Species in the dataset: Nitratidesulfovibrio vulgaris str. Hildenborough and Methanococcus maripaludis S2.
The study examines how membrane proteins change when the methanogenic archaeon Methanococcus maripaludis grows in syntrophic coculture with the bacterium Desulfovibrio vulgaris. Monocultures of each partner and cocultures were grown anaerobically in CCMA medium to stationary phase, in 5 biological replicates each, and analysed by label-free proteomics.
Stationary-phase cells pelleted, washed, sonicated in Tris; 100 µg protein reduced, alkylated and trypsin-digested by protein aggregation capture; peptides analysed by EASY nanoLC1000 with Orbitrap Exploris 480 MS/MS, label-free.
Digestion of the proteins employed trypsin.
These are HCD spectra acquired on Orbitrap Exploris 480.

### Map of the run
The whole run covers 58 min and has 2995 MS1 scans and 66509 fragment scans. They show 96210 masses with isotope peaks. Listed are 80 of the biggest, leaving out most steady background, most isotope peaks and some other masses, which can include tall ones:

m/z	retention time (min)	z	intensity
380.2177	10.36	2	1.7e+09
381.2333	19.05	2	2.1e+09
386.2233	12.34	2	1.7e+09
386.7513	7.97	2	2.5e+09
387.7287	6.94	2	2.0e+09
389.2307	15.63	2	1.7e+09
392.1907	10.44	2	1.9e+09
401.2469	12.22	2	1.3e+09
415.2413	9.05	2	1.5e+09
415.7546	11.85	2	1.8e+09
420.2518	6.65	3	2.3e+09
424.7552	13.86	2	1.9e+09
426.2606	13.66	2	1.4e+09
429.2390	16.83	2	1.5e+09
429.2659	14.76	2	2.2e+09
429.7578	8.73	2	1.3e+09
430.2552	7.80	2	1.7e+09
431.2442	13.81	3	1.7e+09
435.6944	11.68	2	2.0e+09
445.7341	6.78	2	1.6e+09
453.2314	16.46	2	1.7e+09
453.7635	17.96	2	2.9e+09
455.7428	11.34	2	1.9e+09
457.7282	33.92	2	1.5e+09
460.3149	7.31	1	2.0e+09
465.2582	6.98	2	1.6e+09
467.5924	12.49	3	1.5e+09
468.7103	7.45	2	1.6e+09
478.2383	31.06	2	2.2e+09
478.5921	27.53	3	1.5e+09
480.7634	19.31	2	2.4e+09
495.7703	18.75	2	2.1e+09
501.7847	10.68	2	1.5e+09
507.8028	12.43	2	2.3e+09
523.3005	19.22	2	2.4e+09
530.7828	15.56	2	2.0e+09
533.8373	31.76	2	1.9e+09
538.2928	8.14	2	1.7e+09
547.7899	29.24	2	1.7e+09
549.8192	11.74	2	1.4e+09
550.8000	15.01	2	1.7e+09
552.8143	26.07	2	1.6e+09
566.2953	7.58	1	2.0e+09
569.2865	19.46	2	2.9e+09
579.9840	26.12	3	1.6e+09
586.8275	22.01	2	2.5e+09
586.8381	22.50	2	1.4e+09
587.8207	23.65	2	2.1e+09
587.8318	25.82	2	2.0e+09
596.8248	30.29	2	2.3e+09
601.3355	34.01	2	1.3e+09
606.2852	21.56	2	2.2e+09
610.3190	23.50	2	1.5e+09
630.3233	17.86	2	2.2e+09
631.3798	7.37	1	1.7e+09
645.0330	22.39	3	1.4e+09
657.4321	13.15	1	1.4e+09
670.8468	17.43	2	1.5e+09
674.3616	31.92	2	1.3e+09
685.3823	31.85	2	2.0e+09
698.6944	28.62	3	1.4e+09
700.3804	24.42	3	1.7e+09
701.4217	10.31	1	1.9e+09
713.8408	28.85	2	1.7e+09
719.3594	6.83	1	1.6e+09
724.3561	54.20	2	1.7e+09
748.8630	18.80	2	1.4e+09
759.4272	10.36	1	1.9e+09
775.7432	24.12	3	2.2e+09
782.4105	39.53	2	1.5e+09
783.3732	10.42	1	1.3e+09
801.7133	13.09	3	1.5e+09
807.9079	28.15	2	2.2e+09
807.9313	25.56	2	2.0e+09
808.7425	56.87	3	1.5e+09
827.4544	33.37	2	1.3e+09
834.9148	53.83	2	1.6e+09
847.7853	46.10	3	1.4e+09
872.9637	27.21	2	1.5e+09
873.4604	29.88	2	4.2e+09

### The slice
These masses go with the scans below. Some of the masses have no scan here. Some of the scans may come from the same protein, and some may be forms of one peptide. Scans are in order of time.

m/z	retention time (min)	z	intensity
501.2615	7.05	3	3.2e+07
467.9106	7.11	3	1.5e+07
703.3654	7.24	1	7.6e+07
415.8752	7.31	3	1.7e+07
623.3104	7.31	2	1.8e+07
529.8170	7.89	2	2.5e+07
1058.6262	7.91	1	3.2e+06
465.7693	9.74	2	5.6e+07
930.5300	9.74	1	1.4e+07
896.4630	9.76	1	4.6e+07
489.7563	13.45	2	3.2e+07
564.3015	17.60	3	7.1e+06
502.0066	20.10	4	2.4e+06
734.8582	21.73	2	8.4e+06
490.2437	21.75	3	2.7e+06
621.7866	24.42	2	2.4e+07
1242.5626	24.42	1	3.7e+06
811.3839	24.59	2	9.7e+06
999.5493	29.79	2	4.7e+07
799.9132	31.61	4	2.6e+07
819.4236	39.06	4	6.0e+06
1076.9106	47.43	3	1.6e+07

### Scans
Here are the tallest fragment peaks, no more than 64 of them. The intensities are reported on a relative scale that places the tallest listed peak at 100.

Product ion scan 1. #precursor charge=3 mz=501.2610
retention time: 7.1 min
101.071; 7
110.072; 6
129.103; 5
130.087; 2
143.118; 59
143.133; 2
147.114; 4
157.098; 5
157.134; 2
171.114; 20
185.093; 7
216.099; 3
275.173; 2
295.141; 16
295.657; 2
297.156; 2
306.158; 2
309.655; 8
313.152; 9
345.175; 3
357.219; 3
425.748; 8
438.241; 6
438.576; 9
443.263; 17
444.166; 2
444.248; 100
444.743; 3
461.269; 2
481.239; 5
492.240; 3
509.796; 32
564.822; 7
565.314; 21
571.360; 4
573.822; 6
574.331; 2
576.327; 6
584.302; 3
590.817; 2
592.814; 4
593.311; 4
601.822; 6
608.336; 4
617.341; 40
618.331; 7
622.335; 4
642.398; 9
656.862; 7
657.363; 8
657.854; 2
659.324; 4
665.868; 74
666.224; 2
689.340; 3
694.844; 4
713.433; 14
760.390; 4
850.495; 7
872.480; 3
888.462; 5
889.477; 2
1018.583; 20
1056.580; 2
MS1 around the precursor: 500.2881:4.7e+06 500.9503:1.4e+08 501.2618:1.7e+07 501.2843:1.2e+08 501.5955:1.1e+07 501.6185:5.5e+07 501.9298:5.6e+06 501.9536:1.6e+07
Peaks accounted for:
147.114,y1
275.173,y2
760.390,y6
659.324,y11++
694.844,y12++
129.103,y1-H2O
130.087,y1-NH3
157.134,a2
101.071,immonium Q
Possible identities:
1) LANEDKAEAERQK | likely
Likely co-fragmented peptide: AVPSQPAHAAKPAQK [z=3] - b2 171.114, y4 443.263, y5 571.360, y6 642.398, y7 713.433, y8 850.495, y10 1018.583

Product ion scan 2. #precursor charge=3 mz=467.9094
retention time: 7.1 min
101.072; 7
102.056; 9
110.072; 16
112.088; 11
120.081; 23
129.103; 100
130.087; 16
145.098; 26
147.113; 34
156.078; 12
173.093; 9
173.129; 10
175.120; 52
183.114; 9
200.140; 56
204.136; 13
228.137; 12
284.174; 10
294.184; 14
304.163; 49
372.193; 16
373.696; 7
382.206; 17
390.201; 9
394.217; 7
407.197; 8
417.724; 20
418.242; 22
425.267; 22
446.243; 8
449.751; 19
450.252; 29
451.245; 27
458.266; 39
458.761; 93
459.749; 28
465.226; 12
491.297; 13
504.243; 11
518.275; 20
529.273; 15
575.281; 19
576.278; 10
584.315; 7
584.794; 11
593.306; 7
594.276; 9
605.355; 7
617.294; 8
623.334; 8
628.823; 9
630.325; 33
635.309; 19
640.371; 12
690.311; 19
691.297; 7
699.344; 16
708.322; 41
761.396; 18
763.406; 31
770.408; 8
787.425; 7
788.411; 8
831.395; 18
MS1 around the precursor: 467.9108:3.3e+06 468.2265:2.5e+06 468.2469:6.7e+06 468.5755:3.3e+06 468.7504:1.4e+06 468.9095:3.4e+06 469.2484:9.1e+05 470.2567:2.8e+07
Peaks accounted for:
175.120,y1
304.163,y2
504.243,y4
575.281,y5
584.315,b5
699.344,b6
465.226,y8-H2O++
102.056,immonium E
112.088,immonium R-NH3
Possible identities:
1) RLANEDKAEAER | probable

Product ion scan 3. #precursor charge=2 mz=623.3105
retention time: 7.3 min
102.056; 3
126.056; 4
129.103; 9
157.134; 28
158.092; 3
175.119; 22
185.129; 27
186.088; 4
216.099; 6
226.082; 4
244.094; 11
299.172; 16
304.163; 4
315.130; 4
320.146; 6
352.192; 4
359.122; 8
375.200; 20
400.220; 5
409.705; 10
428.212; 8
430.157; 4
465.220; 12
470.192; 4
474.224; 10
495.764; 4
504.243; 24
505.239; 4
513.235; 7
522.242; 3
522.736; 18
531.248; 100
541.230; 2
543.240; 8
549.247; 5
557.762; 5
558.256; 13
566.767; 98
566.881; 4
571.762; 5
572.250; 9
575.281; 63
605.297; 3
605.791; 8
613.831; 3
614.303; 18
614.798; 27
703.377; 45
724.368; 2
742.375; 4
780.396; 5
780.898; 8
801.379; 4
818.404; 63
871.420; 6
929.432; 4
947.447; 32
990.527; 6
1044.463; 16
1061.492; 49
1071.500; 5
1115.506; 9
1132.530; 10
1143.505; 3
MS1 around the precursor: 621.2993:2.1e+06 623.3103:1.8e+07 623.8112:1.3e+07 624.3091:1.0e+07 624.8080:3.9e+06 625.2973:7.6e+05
Against scan 2, the neutral mass is about 156.10 Da lighter. Shared peaks include scan 2's y1, y2, y4 and y5. Moved by the same mass: that scan's b5 to 428.212 (b4 here), b6 to 543.240 (b5 here).
Peaks accounted for:
175.119,y1
304.163,y2
375.200,y3
504.243,y4
575.281,y5
703.377,y6
352.192,y6++
818.404,y7
409.705,y7++
947.447,y8
474.224,y8++
1061.492,y9
531.248,y9++
1132.530,y10
566.767,y10++
185.129,b2
299.172,b3
428.212,b4
543.240,b5
742.375,b7
871.420,b8
1071.500,b10
158.092,y1-NH3
558.256,y5-NH3
801.379,y7-NH3
929.432,y8-H2O
465.220,y8-H2O++
1044.463,y9-NH3
522.242,y9-H2O++
522.736,y9-NH3++
1115.506,y10-NH3
557.762,y10-H2O++
724.368,b7-H2O
157.134,a2
400.220,a4
614.303,precursor-H2O++
614.798,precursor-NH3++
186.088,int(AN)
216.099,int(NE-CO)
226.082,int(NE-H2O)
244.094,int(NE)
315.130,int(ANE)
359.122,int(NED)
430.157,int(ANED)
102.056,immonium E
Possible identities:
1) LANEDKAEAER | confident

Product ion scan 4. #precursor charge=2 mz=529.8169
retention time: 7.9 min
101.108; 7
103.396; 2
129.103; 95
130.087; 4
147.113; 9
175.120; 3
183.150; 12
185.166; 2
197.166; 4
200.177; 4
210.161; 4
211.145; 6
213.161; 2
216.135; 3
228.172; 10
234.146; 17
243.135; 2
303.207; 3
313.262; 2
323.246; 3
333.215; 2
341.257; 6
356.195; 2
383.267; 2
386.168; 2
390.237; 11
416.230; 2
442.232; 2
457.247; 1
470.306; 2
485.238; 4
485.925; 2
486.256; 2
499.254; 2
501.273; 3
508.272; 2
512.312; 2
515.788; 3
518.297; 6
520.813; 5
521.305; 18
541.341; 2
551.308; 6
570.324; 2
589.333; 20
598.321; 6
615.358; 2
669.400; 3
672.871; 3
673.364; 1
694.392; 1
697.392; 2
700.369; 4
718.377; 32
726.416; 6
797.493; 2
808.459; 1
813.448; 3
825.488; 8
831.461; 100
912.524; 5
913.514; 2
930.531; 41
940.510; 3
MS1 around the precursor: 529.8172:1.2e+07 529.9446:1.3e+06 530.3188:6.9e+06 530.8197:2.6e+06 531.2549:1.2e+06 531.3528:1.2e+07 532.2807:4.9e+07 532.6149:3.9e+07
Peaks accounted for:
147.113,y1
234.146,y2
333.215,y3
390.237,y4
518.297,y5
589.333,y6
718.377,y7
831.461,y8
416.230,y8++
930.531,y9
228.172,b2
341.257,b3
541.341,b5
669.400,b6
726.416,b7
825.488,b8
912.524,b9
129.103,y1-H2O
130.087,y1-NH3
216.135,y2-H2O
501.273,y5-NH3
700.369,y7-H2O
813.448,y8-H2O
210.161,b2-H2O
211.145,b2-NH3
323.246,b3-H2O
808.459,b8-NH3
101.108,a1
200.177,a2
313.262,a3
797.493,a8
520.813,precursor-H2O++
521.305,precursor-NH3++
185.166,int(VI-CO)
213.161,int(VI)
243.135,int(IE)
356.195,int(AQGV)
386.168,int(EAQG)
442.232,int(IEAQ)
Possible identities:
1) KVIEAQGVSK | confident

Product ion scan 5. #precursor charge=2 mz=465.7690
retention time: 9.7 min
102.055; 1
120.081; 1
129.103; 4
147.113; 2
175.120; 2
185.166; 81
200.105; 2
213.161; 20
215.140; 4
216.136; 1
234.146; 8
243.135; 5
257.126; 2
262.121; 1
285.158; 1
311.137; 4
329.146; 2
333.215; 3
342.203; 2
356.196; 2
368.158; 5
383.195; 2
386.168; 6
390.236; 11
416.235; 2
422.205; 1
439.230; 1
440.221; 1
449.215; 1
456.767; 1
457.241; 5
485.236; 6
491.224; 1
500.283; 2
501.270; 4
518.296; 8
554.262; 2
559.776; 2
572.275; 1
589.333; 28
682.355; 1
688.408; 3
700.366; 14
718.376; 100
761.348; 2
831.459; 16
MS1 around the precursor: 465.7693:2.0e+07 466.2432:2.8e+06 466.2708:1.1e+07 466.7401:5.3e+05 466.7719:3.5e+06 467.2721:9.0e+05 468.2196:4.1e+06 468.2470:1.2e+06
Against scan 4, this peptide measures about 128.10 Da lighter. Recurring here: scan 4's y2, y3, y4, y5, y6, y7, y8 and y8++. Shifted by that mass: scan 4's b3 to 213.161 (b2 here).
Peaks accounted for:
147.113,y1
234.146,y2
333.215,y3
390.236,y4
518.296,y5
589.333,y6
718.376,y7
831.459,y8
416.235,y8++
213.161,b2
342.203,b3
129.103,y1-H2O
216.136,y2-H2O
500.283,y5-H2O
501.270,y5-NH3
700.366,y7-H2O
185.166,a2
456.767,precursor-H2O++
200.105,int(AQ)
215.140,int(IE-CO)
243.135,int(IE)
257.126,int(AQG)
285.158,int(QGV)
311.137,int(EAQ-H2O)
329.146,int(EAQ)
356.196,int(AQGV)
386.168,int(EAQG)
102.055,immonium E
Possible identities:
1) VIEAQGVSK | confident

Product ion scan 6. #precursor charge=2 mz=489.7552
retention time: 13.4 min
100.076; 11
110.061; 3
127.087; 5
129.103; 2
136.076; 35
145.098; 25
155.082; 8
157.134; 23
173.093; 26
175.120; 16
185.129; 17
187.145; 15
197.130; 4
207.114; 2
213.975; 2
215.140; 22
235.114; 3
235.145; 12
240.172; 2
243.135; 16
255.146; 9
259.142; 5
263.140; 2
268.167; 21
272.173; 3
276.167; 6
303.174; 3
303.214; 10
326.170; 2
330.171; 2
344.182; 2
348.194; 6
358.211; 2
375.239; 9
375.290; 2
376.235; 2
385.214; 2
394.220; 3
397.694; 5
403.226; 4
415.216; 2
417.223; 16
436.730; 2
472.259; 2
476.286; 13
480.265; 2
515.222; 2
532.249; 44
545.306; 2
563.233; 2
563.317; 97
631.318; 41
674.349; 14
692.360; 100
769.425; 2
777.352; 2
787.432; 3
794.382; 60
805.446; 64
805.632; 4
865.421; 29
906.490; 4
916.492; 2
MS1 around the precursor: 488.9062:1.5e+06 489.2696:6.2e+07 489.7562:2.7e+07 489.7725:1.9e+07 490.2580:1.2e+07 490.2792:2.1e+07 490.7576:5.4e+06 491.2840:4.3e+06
Peaks accounted for:
175.120,y1
417.223,y3
532.249,y4
631.318,y5
794.382,y6
397.694,y6++
865.421,y7
185.129,b2
348.194,b3
515.222,y4-NH3
777.352,y6-NH3
157.134,a2
136.076,immonium Y
Possible identities:
1) LAYVDQNR | confident
Likely co-fragmented peptide: ATLESTVTR [z=2] - b2 173.093, y2 276.167, y3 375.239, y4 476.286, y5 563.317, y6 692.360, y7 805.446, y8 906.490

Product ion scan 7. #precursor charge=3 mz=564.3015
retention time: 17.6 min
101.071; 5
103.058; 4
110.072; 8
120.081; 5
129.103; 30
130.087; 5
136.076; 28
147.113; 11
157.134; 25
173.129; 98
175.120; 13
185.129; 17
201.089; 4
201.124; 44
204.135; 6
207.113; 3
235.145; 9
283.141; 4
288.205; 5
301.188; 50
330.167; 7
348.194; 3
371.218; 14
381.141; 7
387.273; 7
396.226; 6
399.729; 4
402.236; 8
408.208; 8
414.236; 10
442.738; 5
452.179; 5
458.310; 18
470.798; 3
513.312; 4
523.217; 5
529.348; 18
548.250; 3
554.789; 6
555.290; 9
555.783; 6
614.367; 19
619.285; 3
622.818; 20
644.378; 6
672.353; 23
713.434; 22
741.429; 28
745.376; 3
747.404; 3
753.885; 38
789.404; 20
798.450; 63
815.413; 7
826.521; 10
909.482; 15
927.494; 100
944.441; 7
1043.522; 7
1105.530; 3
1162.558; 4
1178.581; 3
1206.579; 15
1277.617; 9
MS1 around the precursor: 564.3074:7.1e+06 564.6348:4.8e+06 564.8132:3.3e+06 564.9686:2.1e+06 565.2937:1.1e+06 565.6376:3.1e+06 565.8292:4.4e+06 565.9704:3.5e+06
Compared with scan 6, the neutral mass is about 712.39 Da heavier. Shared peaks include scan 6's b2 and b3. Shifted by that mass, divided by the ion's charge: scan 6's y6++ to 753.885 (y13++ here).
Peaks accounted for:
147.113,y1
204.135,y2
301.188,y3
402.236,y4
622.818,y11++
672.353,y12++
753.885,y13++
789.404,y14++
185.129,b2
348.194,b3
129.103,y1-H2O
130.087,y1-NH3
745.376,y13-NH3++
157.134,a2
330.167,int(ESL)
101.071,immonium Q
136.076,immonium Y
Possible identities:
1) LAYVDQNRESLTPGK | confident

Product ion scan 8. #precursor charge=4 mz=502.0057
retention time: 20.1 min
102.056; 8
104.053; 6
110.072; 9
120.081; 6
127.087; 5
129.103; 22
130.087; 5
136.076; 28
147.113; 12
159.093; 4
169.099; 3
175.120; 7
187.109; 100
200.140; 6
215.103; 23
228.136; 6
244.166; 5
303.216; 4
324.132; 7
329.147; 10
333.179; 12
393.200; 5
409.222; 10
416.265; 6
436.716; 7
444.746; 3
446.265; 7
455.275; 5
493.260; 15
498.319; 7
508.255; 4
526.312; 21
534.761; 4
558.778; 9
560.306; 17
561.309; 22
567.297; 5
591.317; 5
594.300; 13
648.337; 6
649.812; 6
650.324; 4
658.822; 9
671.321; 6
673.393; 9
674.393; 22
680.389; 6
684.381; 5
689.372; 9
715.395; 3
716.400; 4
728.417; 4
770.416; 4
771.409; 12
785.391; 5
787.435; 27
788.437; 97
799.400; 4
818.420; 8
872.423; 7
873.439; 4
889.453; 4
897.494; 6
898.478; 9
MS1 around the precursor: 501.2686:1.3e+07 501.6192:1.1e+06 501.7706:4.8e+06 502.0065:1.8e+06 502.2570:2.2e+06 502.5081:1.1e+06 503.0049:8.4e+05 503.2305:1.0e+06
Peaks accounted for:
175.120,y1
303.216,y2
648.337,y5
785.391,y6
393.200,y6++
872.423,y7
436.716,y7++
493.260,y8++
558.778,y9++
594.300,y10++
658.822,y11++
455.275,b4
228.136,b4++
526.312,b5
689.372,b6
818.420,b7
889.453,b8
567.297,b10++
649.812,y11-H2O++
498.319,a5
102.056,immonium E
104.053,immonium M
110.072,immonium H
136.076,immonium Y
Possible identities:
1) ARINAYEAMLSHESEKR | confident

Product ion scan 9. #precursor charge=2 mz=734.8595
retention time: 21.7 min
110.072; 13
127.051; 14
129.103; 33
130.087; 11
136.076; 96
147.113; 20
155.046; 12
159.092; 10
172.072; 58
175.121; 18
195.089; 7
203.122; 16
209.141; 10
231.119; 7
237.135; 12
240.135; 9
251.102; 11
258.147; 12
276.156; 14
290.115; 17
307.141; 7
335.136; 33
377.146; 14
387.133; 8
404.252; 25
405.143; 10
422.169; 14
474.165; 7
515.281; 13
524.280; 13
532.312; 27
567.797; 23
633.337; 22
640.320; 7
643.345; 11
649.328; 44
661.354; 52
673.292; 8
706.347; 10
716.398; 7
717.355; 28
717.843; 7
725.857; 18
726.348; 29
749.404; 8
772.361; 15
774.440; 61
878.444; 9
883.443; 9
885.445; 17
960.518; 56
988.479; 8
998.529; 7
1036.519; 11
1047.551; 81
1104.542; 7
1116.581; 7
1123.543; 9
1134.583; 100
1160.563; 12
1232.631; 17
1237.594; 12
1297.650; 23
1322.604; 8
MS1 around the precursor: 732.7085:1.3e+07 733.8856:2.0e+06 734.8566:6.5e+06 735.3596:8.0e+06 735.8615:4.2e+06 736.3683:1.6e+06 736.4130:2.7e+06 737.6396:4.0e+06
Peaks accounted for:
147.113,y1
276.156,y2
404.252,y3
532.312,y4
661.354,y5
774.440,y6
960.518,y7
1047.551,y8
524.280,y8++
1134.583,y9
567.797,y9++
1297.650,y10
649.328,y10++
706.347,y11++
172.072,b2
335.136,b3
422.169,b4
1322.604,b11
129.103,y1-H2O
130.087,y1-NH3
258.147,y2-H2O
515.281,y4-NH3
643.345,y5-H2O
1116.581,y9-H2O
640.320,y10-H2O++
155.046,b2-NH3
405.143,b4-NH3
307.141,a3
725.857,precursor-H2O++
726.348,precursor-NH3++
251.102,int(YS)
136.076,immonium Y
159.092,immonium W
Possible identities:
1) GNYSSWLEQKEK | confident
Likely co-fragmented peptide: MVNSGTEATMSALR [z=2] - y1 175.121, b2 231.119, y7 749.404, y8 878.444, y10 1036.519, y11 1123.543, y12 1237.594

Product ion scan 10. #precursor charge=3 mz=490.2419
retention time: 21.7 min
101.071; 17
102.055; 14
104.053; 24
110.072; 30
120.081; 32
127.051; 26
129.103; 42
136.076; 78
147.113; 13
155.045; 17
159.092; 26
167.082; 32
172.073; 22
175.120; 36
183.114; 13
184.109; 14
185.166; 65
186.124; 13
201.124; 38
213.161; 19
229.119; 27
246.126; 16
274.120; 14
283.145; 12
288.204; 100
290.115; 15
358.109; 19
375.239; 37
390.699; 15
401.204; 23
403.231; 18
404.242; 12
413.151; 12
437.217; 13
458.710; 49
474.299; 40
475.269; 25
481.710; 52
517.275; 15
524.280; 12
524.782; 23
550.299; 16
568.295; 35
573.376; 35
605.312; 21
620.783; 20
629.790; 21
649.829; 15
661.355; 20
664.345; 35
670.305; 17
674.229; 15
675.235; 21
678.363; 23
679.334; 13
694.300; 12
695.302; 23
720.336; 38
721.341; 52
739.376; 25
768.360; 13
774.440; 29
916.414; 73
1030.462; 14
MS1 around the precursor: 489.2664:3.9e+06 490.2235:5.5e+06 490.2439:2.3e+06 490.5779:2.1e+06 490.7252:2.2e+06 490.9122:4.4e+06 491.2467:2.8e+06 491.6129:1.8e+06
The same neutral mass as scan 9, in a different charge state and at about the same time. Recurring here: that scan's b2, y1, y5, y6 and y8++.
Peaks accounted for:
147.113,y1
661.355,y5
774.440,y6
524.280,y8++
172.073,b2
129.103,y1-H2O
155.045,b2-NH3
101.071,immonium Q
102.055,immonium E
136.076,immonium Y
159.092,immonium W
Possible identities:
1) GNYSSWLEQKEK | probable

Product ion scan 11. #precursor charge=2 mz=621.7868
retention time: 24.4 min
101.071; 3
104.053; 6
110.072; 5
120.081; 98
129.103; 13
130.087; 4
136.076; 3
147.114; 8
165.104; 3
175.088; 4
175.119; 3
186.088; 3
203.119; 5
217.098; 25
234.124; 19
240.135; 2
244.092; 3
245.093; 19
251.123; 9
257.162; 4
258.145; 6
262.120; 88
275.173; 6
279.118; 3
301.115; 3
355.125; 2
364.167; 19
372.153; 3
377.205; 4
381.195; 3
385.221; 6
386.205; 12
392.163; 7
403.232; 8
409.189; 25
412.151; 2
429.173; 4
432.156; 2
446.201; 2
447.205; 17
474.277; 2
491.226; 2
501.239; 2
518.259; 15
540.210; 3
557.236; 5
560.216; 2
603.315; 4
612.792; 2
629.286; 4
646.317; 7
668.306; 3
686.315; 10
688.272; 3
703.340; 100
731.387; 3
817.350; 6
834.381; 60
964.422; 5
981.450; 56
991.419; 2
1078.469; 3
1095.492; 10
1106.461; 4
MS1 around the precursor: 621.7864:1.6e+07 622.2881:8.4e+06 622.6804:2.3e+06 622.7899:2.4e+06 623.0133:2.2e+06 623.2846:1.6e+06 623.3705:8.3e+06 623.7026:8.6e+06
Peaks accounted for:
147.114,y1
275.173,y2
403.232,y3
518.259,y4
646.317,y5
703.340,y6
834.381,y7
981.450,y8
491.226,y8++
1095.492,y9
262.120,b2
409.189,b3
129.103,y1-H2O
130.087,y1-NH3
257.162,y2-H2O
258.145,y2-NH3
385.221,y3-H2O
386.205,y3-NH3
629.286,y5-NH3
686.315,y6-NH3
817.350,y7-NH3
964.422,y8-NH3
1078.469,y9-NH3
245.093,b2-NH3
392.163,b3-NH3
234.124,a2
381.195,a3
186.088,int(GQ)
244.092,int(QD)
251.123,int(FM-CO)
279.118,int(FM)
301.115,int(GQD)
372.153,int(QDQ)
429.173,int(GQDQ)
432.156,int(MGQD)
101.071,immonium Q
104.053,immonium M
120.081,immonium F
Possible identities:
1) FNFMGQDQQK | confident

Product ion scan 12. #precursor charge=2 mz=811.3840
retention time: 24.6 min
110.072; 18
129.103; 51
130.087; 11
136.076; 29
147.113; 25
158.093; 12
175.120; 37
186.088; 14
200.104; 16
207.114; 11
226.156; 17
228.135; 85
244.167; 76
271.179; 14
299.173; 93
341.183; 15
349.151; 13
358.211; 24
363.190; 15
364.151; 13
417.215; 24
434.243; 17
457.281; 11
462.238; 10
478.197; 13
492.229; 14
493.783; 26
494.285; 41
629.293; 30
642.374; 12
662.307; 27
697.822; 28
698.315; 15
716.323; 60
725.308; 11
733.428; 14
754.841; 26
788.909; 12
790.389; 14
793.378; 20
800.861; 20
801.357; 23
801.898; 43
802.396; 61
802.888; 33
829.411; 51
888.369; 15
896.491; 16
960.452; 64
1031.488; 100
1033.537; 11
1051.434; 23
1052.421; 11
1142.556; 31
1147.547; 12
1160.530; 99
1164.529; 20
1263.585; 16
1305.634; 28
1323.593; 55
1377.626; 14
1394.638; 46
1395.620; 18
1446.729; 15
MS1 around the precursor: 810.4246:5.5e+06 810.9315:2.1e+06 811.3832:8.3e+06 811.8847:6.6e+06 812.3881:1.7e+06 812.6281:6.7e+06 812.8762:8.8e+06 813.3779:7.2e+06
Peaks accounted for:
147.113,y1
363.190,y3
492.229,y4
629.293,y5
716.323,y6
829.411,y7
960.452,y8
1031.488,y9
1160.530,y10
1323.593,y11
1394.638,y12
697.822,y12++
754.841,y13++
228.135,b2
299.173,b3
462.238,b4
129.103,y1-H2O
130.087,y1-NH3
698.315,y6-H2O
271.179,a3
434.243,a4
158.093,int(NA-CO)
186.088,int(NA)
349.151,int(NAY)
364.151,int(AYE)
478.197,int(NAYE)
110.072,immonium H
136.076,immonium Y
Possible identities:
1) INAYEAMLSHESEK | confident
Likely co-fragmented peptide: EGTWNHYYIVNPK [z=2] - y2 244.167, y3 358.211, y4 457.281, b6 725.308, y6 733.428, b7 888.369, y7 896.491, b8 1051.434, b10 1263.585, b11 1377.626

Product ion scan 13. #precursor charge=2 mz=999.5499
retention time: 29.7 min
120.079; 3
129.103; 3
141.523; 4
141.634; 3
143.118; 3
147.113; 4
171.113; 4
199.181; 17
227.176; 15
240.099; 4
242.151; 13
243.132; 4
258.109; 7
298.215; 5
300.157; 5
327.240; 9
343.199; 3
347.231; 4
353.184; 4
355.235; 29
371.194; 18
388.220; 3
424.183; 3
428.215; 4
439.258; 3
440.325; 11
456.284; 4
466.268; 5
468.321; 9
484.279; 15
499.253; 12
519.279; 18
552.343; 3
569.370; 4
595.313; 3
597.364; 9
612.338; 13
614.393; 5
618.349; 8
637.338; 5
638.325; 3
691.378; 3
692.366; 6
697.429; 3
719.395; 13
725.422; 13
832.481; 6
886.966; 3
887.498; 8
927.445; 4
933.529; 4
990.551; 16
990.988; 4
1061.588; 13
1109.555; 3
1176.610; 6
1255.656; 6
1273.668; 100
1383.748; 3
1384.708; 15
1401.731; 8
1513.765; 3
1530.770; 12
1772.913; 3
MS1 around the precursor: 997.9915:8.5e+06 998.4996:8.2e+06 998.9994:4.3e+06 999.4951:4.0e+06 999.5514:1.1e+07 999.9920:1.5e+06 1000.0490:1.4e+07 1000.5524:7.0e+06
Peaks accounted for:
147.113,y1
347.231,y3
519.279,y5
618.349,y6
719.395,y7
832.481,y8
933.529,y9
990.551,y10
1061.588,y11
1176.610,y12
1273.668,y13
637.338,y13++
1401.731,y14
1530.770,y15
227.176,b2
298.215,b3
355.235,b4
468.321,b5
597.364,b6
725.422,b7
129.103,y1-H2O
1255.656,y13-H2O
1384.708,y14-NH3
692.366,y14-H2O++
199.181,a2
327.240,a4
440.325,a5
569.370,a6
697.429,a7
143.118,int(GL-CO)
171.113,int(GL)
240.099,int(EQ-H2O)
242.151,int(IAG)
258.109,int(EQ)
300.157,int(GLE)
343.199,int(AGTL)
353.184,int(LEQ-H2O)
371.194,int(LEQ)
428.215,int(GLEQ)
Possible identities:
1) IIAGLEQPDAGTLTVGDTVK | confident

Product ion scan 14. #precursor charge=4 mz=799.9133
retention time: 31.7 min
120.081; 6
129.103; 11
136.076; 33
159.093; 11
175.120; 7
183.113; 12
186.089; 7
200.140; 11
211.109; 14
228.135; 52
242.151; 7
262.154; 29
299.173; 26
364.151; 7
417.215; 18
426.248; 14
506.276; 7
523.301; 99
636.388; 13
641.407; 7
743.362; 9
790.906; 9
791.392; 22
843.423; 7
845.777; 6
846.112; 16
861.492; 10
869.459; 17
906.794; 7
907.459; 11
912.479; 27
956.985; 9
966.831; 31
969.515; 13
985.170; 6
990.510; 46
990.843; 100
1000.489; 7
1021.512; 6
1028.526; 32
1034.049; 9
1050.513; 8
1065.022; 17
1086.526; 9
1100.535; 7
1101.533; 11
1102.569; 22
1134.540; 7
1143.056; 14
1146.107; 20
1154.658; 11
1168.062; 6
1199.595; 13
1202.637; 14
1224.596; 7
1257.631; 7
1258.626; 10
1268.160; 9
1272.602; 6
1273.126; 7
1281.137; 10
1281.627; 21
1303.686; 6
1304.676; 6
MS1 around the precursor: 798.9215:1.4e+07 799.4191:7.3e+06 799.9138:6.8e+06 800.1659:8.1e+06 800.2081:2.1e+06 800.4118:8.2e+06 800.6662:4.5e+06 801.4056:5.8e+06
Peaks accounted for:
175.120,y1
426.248,y4
523.301,y5
262.154,y5++
636.388,y6
1154.658,y10
861.492,y15++
969.515,y17++
1034.049,y18++
1102.569,y19++
1146.107,y20++
1202.637,y21++
1268.160,y22++
845.777,y22+++
1303.686,y23++
869.459,y23+++
912.479,y24+++
966.831,y25+++
990.510,y26+++
1028.526,y27+++
228.135,b2
299.173,b3
1143.056,b20++
1199.595,b21++
1281.137,b22++
506.276,y5-NH3
211.109,b2-NH3
1134.540,b20-NH3++
1272.602,b22-NH3++
200.140,a2
186.089,int(NA)
364.151,int(AYE)
136.076,immonium Y
846.112,y22+++ iso1
990.843,y26+++ iso1
Possible identities:
1) INAYEAMLSHESEKRAPDLEIYIPPGPR | confident

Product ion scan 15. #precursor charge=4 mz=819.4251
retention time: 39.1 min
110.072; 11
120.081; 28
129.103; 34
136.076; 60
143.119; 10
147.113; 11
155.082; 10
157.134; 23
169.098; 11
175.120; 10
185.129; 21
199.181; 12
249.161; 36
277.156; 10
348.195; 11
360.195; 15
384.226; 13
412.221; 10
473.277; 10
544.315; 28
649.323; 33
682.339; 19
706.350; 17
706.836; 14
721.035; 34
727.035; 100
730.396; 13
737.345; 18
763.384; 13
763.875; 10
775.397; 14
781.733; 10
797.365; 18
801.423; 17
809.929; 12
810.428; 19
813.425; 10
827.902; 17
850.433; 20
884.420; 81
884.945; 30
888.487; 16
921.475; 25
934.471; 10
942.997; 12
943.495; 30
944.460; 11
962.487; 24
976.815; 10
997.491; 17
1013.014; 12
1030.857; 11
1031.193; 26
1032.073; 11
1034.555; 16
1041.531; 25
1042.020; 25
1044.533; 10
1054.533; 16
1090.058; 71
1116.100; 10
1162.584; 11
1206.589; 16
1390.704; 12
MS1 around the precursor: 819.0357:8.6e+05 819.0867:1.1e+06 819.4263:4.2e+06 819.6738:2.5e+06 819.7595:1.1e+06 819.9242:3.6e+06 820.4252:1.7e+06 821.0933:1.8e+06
Compared with scan 7, this peptide measures about 1583.79 Da heavier. Shared peaks include scan 7's b2, b3 and y1.
Peaks accounted for:
147.113,y1
682.339,y6
797.365,y7
884.420,y8
997.491,y9
942.997,y17++
1030.857,y27+++
1054.533,y28+++
185.129,b2
348.195,b3
1390.704,b12
976.815,b26+++
129.103,y1-H2O
934.471,y17-NH3++
1041.531,y19-NH3++
763.875,b14-H2O++
157.134,a2
384.226,int(TPGK)
136.076,immonium Y
1031.193,y27+++ iso1
Possible identities:
1) LAYVDQNRESLTPGKTVYELISDGYDTVK | probable

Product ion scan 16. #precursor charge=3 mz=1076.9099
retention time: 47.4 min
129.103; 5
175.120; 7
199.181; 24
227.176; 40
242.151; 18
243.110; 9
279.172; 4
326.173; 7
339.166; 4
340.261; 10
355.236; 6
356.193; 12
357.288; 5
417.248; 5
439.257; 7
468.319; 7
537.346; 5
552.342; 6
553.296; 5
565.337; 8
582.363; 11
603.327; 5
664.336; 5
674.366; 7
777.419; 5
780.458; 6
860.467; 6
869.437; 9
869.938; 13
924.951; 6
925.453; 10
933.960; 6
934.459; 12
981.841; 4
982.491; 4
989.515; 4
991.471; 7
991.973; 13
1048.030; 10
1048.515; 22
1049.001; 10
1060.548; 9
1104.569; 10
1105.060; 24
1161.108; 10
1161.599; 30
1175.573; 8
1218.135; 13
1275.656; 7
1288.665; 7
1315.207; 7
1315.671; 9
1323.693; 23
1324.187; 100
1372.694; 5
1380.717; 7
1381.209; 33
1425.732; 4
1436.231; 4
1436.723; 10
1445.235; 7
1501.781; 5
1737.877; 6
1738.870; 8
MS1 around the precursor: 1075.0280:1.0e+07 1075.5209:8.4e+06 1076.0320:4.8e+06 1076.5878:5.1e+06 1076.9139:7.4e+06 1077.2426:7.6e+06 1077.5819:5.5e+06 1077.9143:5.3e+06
Peaks accounted for:
175.120,y1
417.248,y3
603.327,y4
674.366,y5
860.467,y7
989.515,y8
1060.548,y9
1175.573,y10
1288.665,y11
1425.732,y12
1738.870,y15
869.938,y15++
934.459,y16++
991.973,y17++
1048.515,y18++
1105.060,y19++
1161.599,y20++
1218.135,y21++
1275.656,y22++
1324.187,y23++
1381.209,y24++
1445.235,y25++
1501.781,y26++
227.176,b2
340.261,b3
468.319,b4
582.363,b5
925.453,y16-H2O++
1315.671,y23-NH3++
1372.694,y24-NH3++
1436.231,y25-H2O++
1436.723,y25-NH3++
565.337,b5-NH3
777.419,b7-NH3
199.181,a2
242.151,int(LQ)
243.110,int(QN)
326.173,int(PDI)
355.236,int(LLQ)
439.257,int(PDIL)
552.342,int(PDILL)
Possible identities:
1) LLLQNPDILLLDEPTN[Deamidated]HLDAESVAWLER | probable

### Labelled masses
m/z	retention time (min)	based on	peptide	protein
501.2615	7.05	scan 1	LANEDKAEAERQK (uncertain)	ettA, if the peptide is right
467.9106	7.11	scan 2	RLANEDKAEAER	ettA
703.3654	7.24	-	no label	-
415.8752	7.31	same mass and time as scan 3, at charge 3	LANEDKAEAER	ettA
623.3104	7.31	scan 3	LANEDKAEAER	ettA
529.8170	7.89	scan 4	KVIEAQGVSK	ettA
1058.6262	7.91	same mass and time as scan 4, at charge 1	KVIEAQGVSK	ettA
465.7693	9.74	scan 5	VIEAQGVSK	ettA
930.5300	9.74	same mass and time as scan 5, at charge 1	VIEAQGVSK	ettA
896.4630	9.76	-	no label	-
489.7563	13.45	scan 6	LAYVDQNR	ettA
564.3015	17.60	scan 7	LAYVDQNRESLTPGK	ettA
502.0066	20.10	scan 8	ARINAYEAMLSHESEKR	ettA
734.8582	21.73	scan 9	GNYSSWLEQKEK	ettA
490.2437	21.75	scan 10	GNYSSWLEQKEK	ettA
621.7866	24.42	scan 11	FNFMGQDQQK	ettA
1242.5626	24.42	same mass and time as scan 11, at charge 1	FNFMGQDQQK	ettA
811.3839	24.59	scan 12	INAYEAMLSHESEK	ettA
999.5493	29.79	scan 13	IIAGLEQPDAGTLTVGDTVK	ettA
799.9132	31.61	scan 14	INAYEAMLSHESEKRAPDLEIYIPPGPR	ettA
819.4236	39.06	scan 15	LAYVDQNRESLTPGKTVYELISDGYDTVK	ettA
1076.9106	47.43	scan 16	LLLQNPDILLLDEPTN[Deamidated]HLDAESVAWLER	ettA

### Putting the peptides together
- Scans 2, 3, 4, 5, 6, 7, 8, 9, 10, 11, 12, 13, 14, 15 and 16: 14 peptides of Energy-dependent translational throttle protein EttA (ettA, Q728L7, Nitratidesulfovibrio vulgaris). These scans cover residues 181-208, 247-270, 294-323, 327-336, 373-421 and 436-445 of its 560 residues. Scan 1 may belong here too.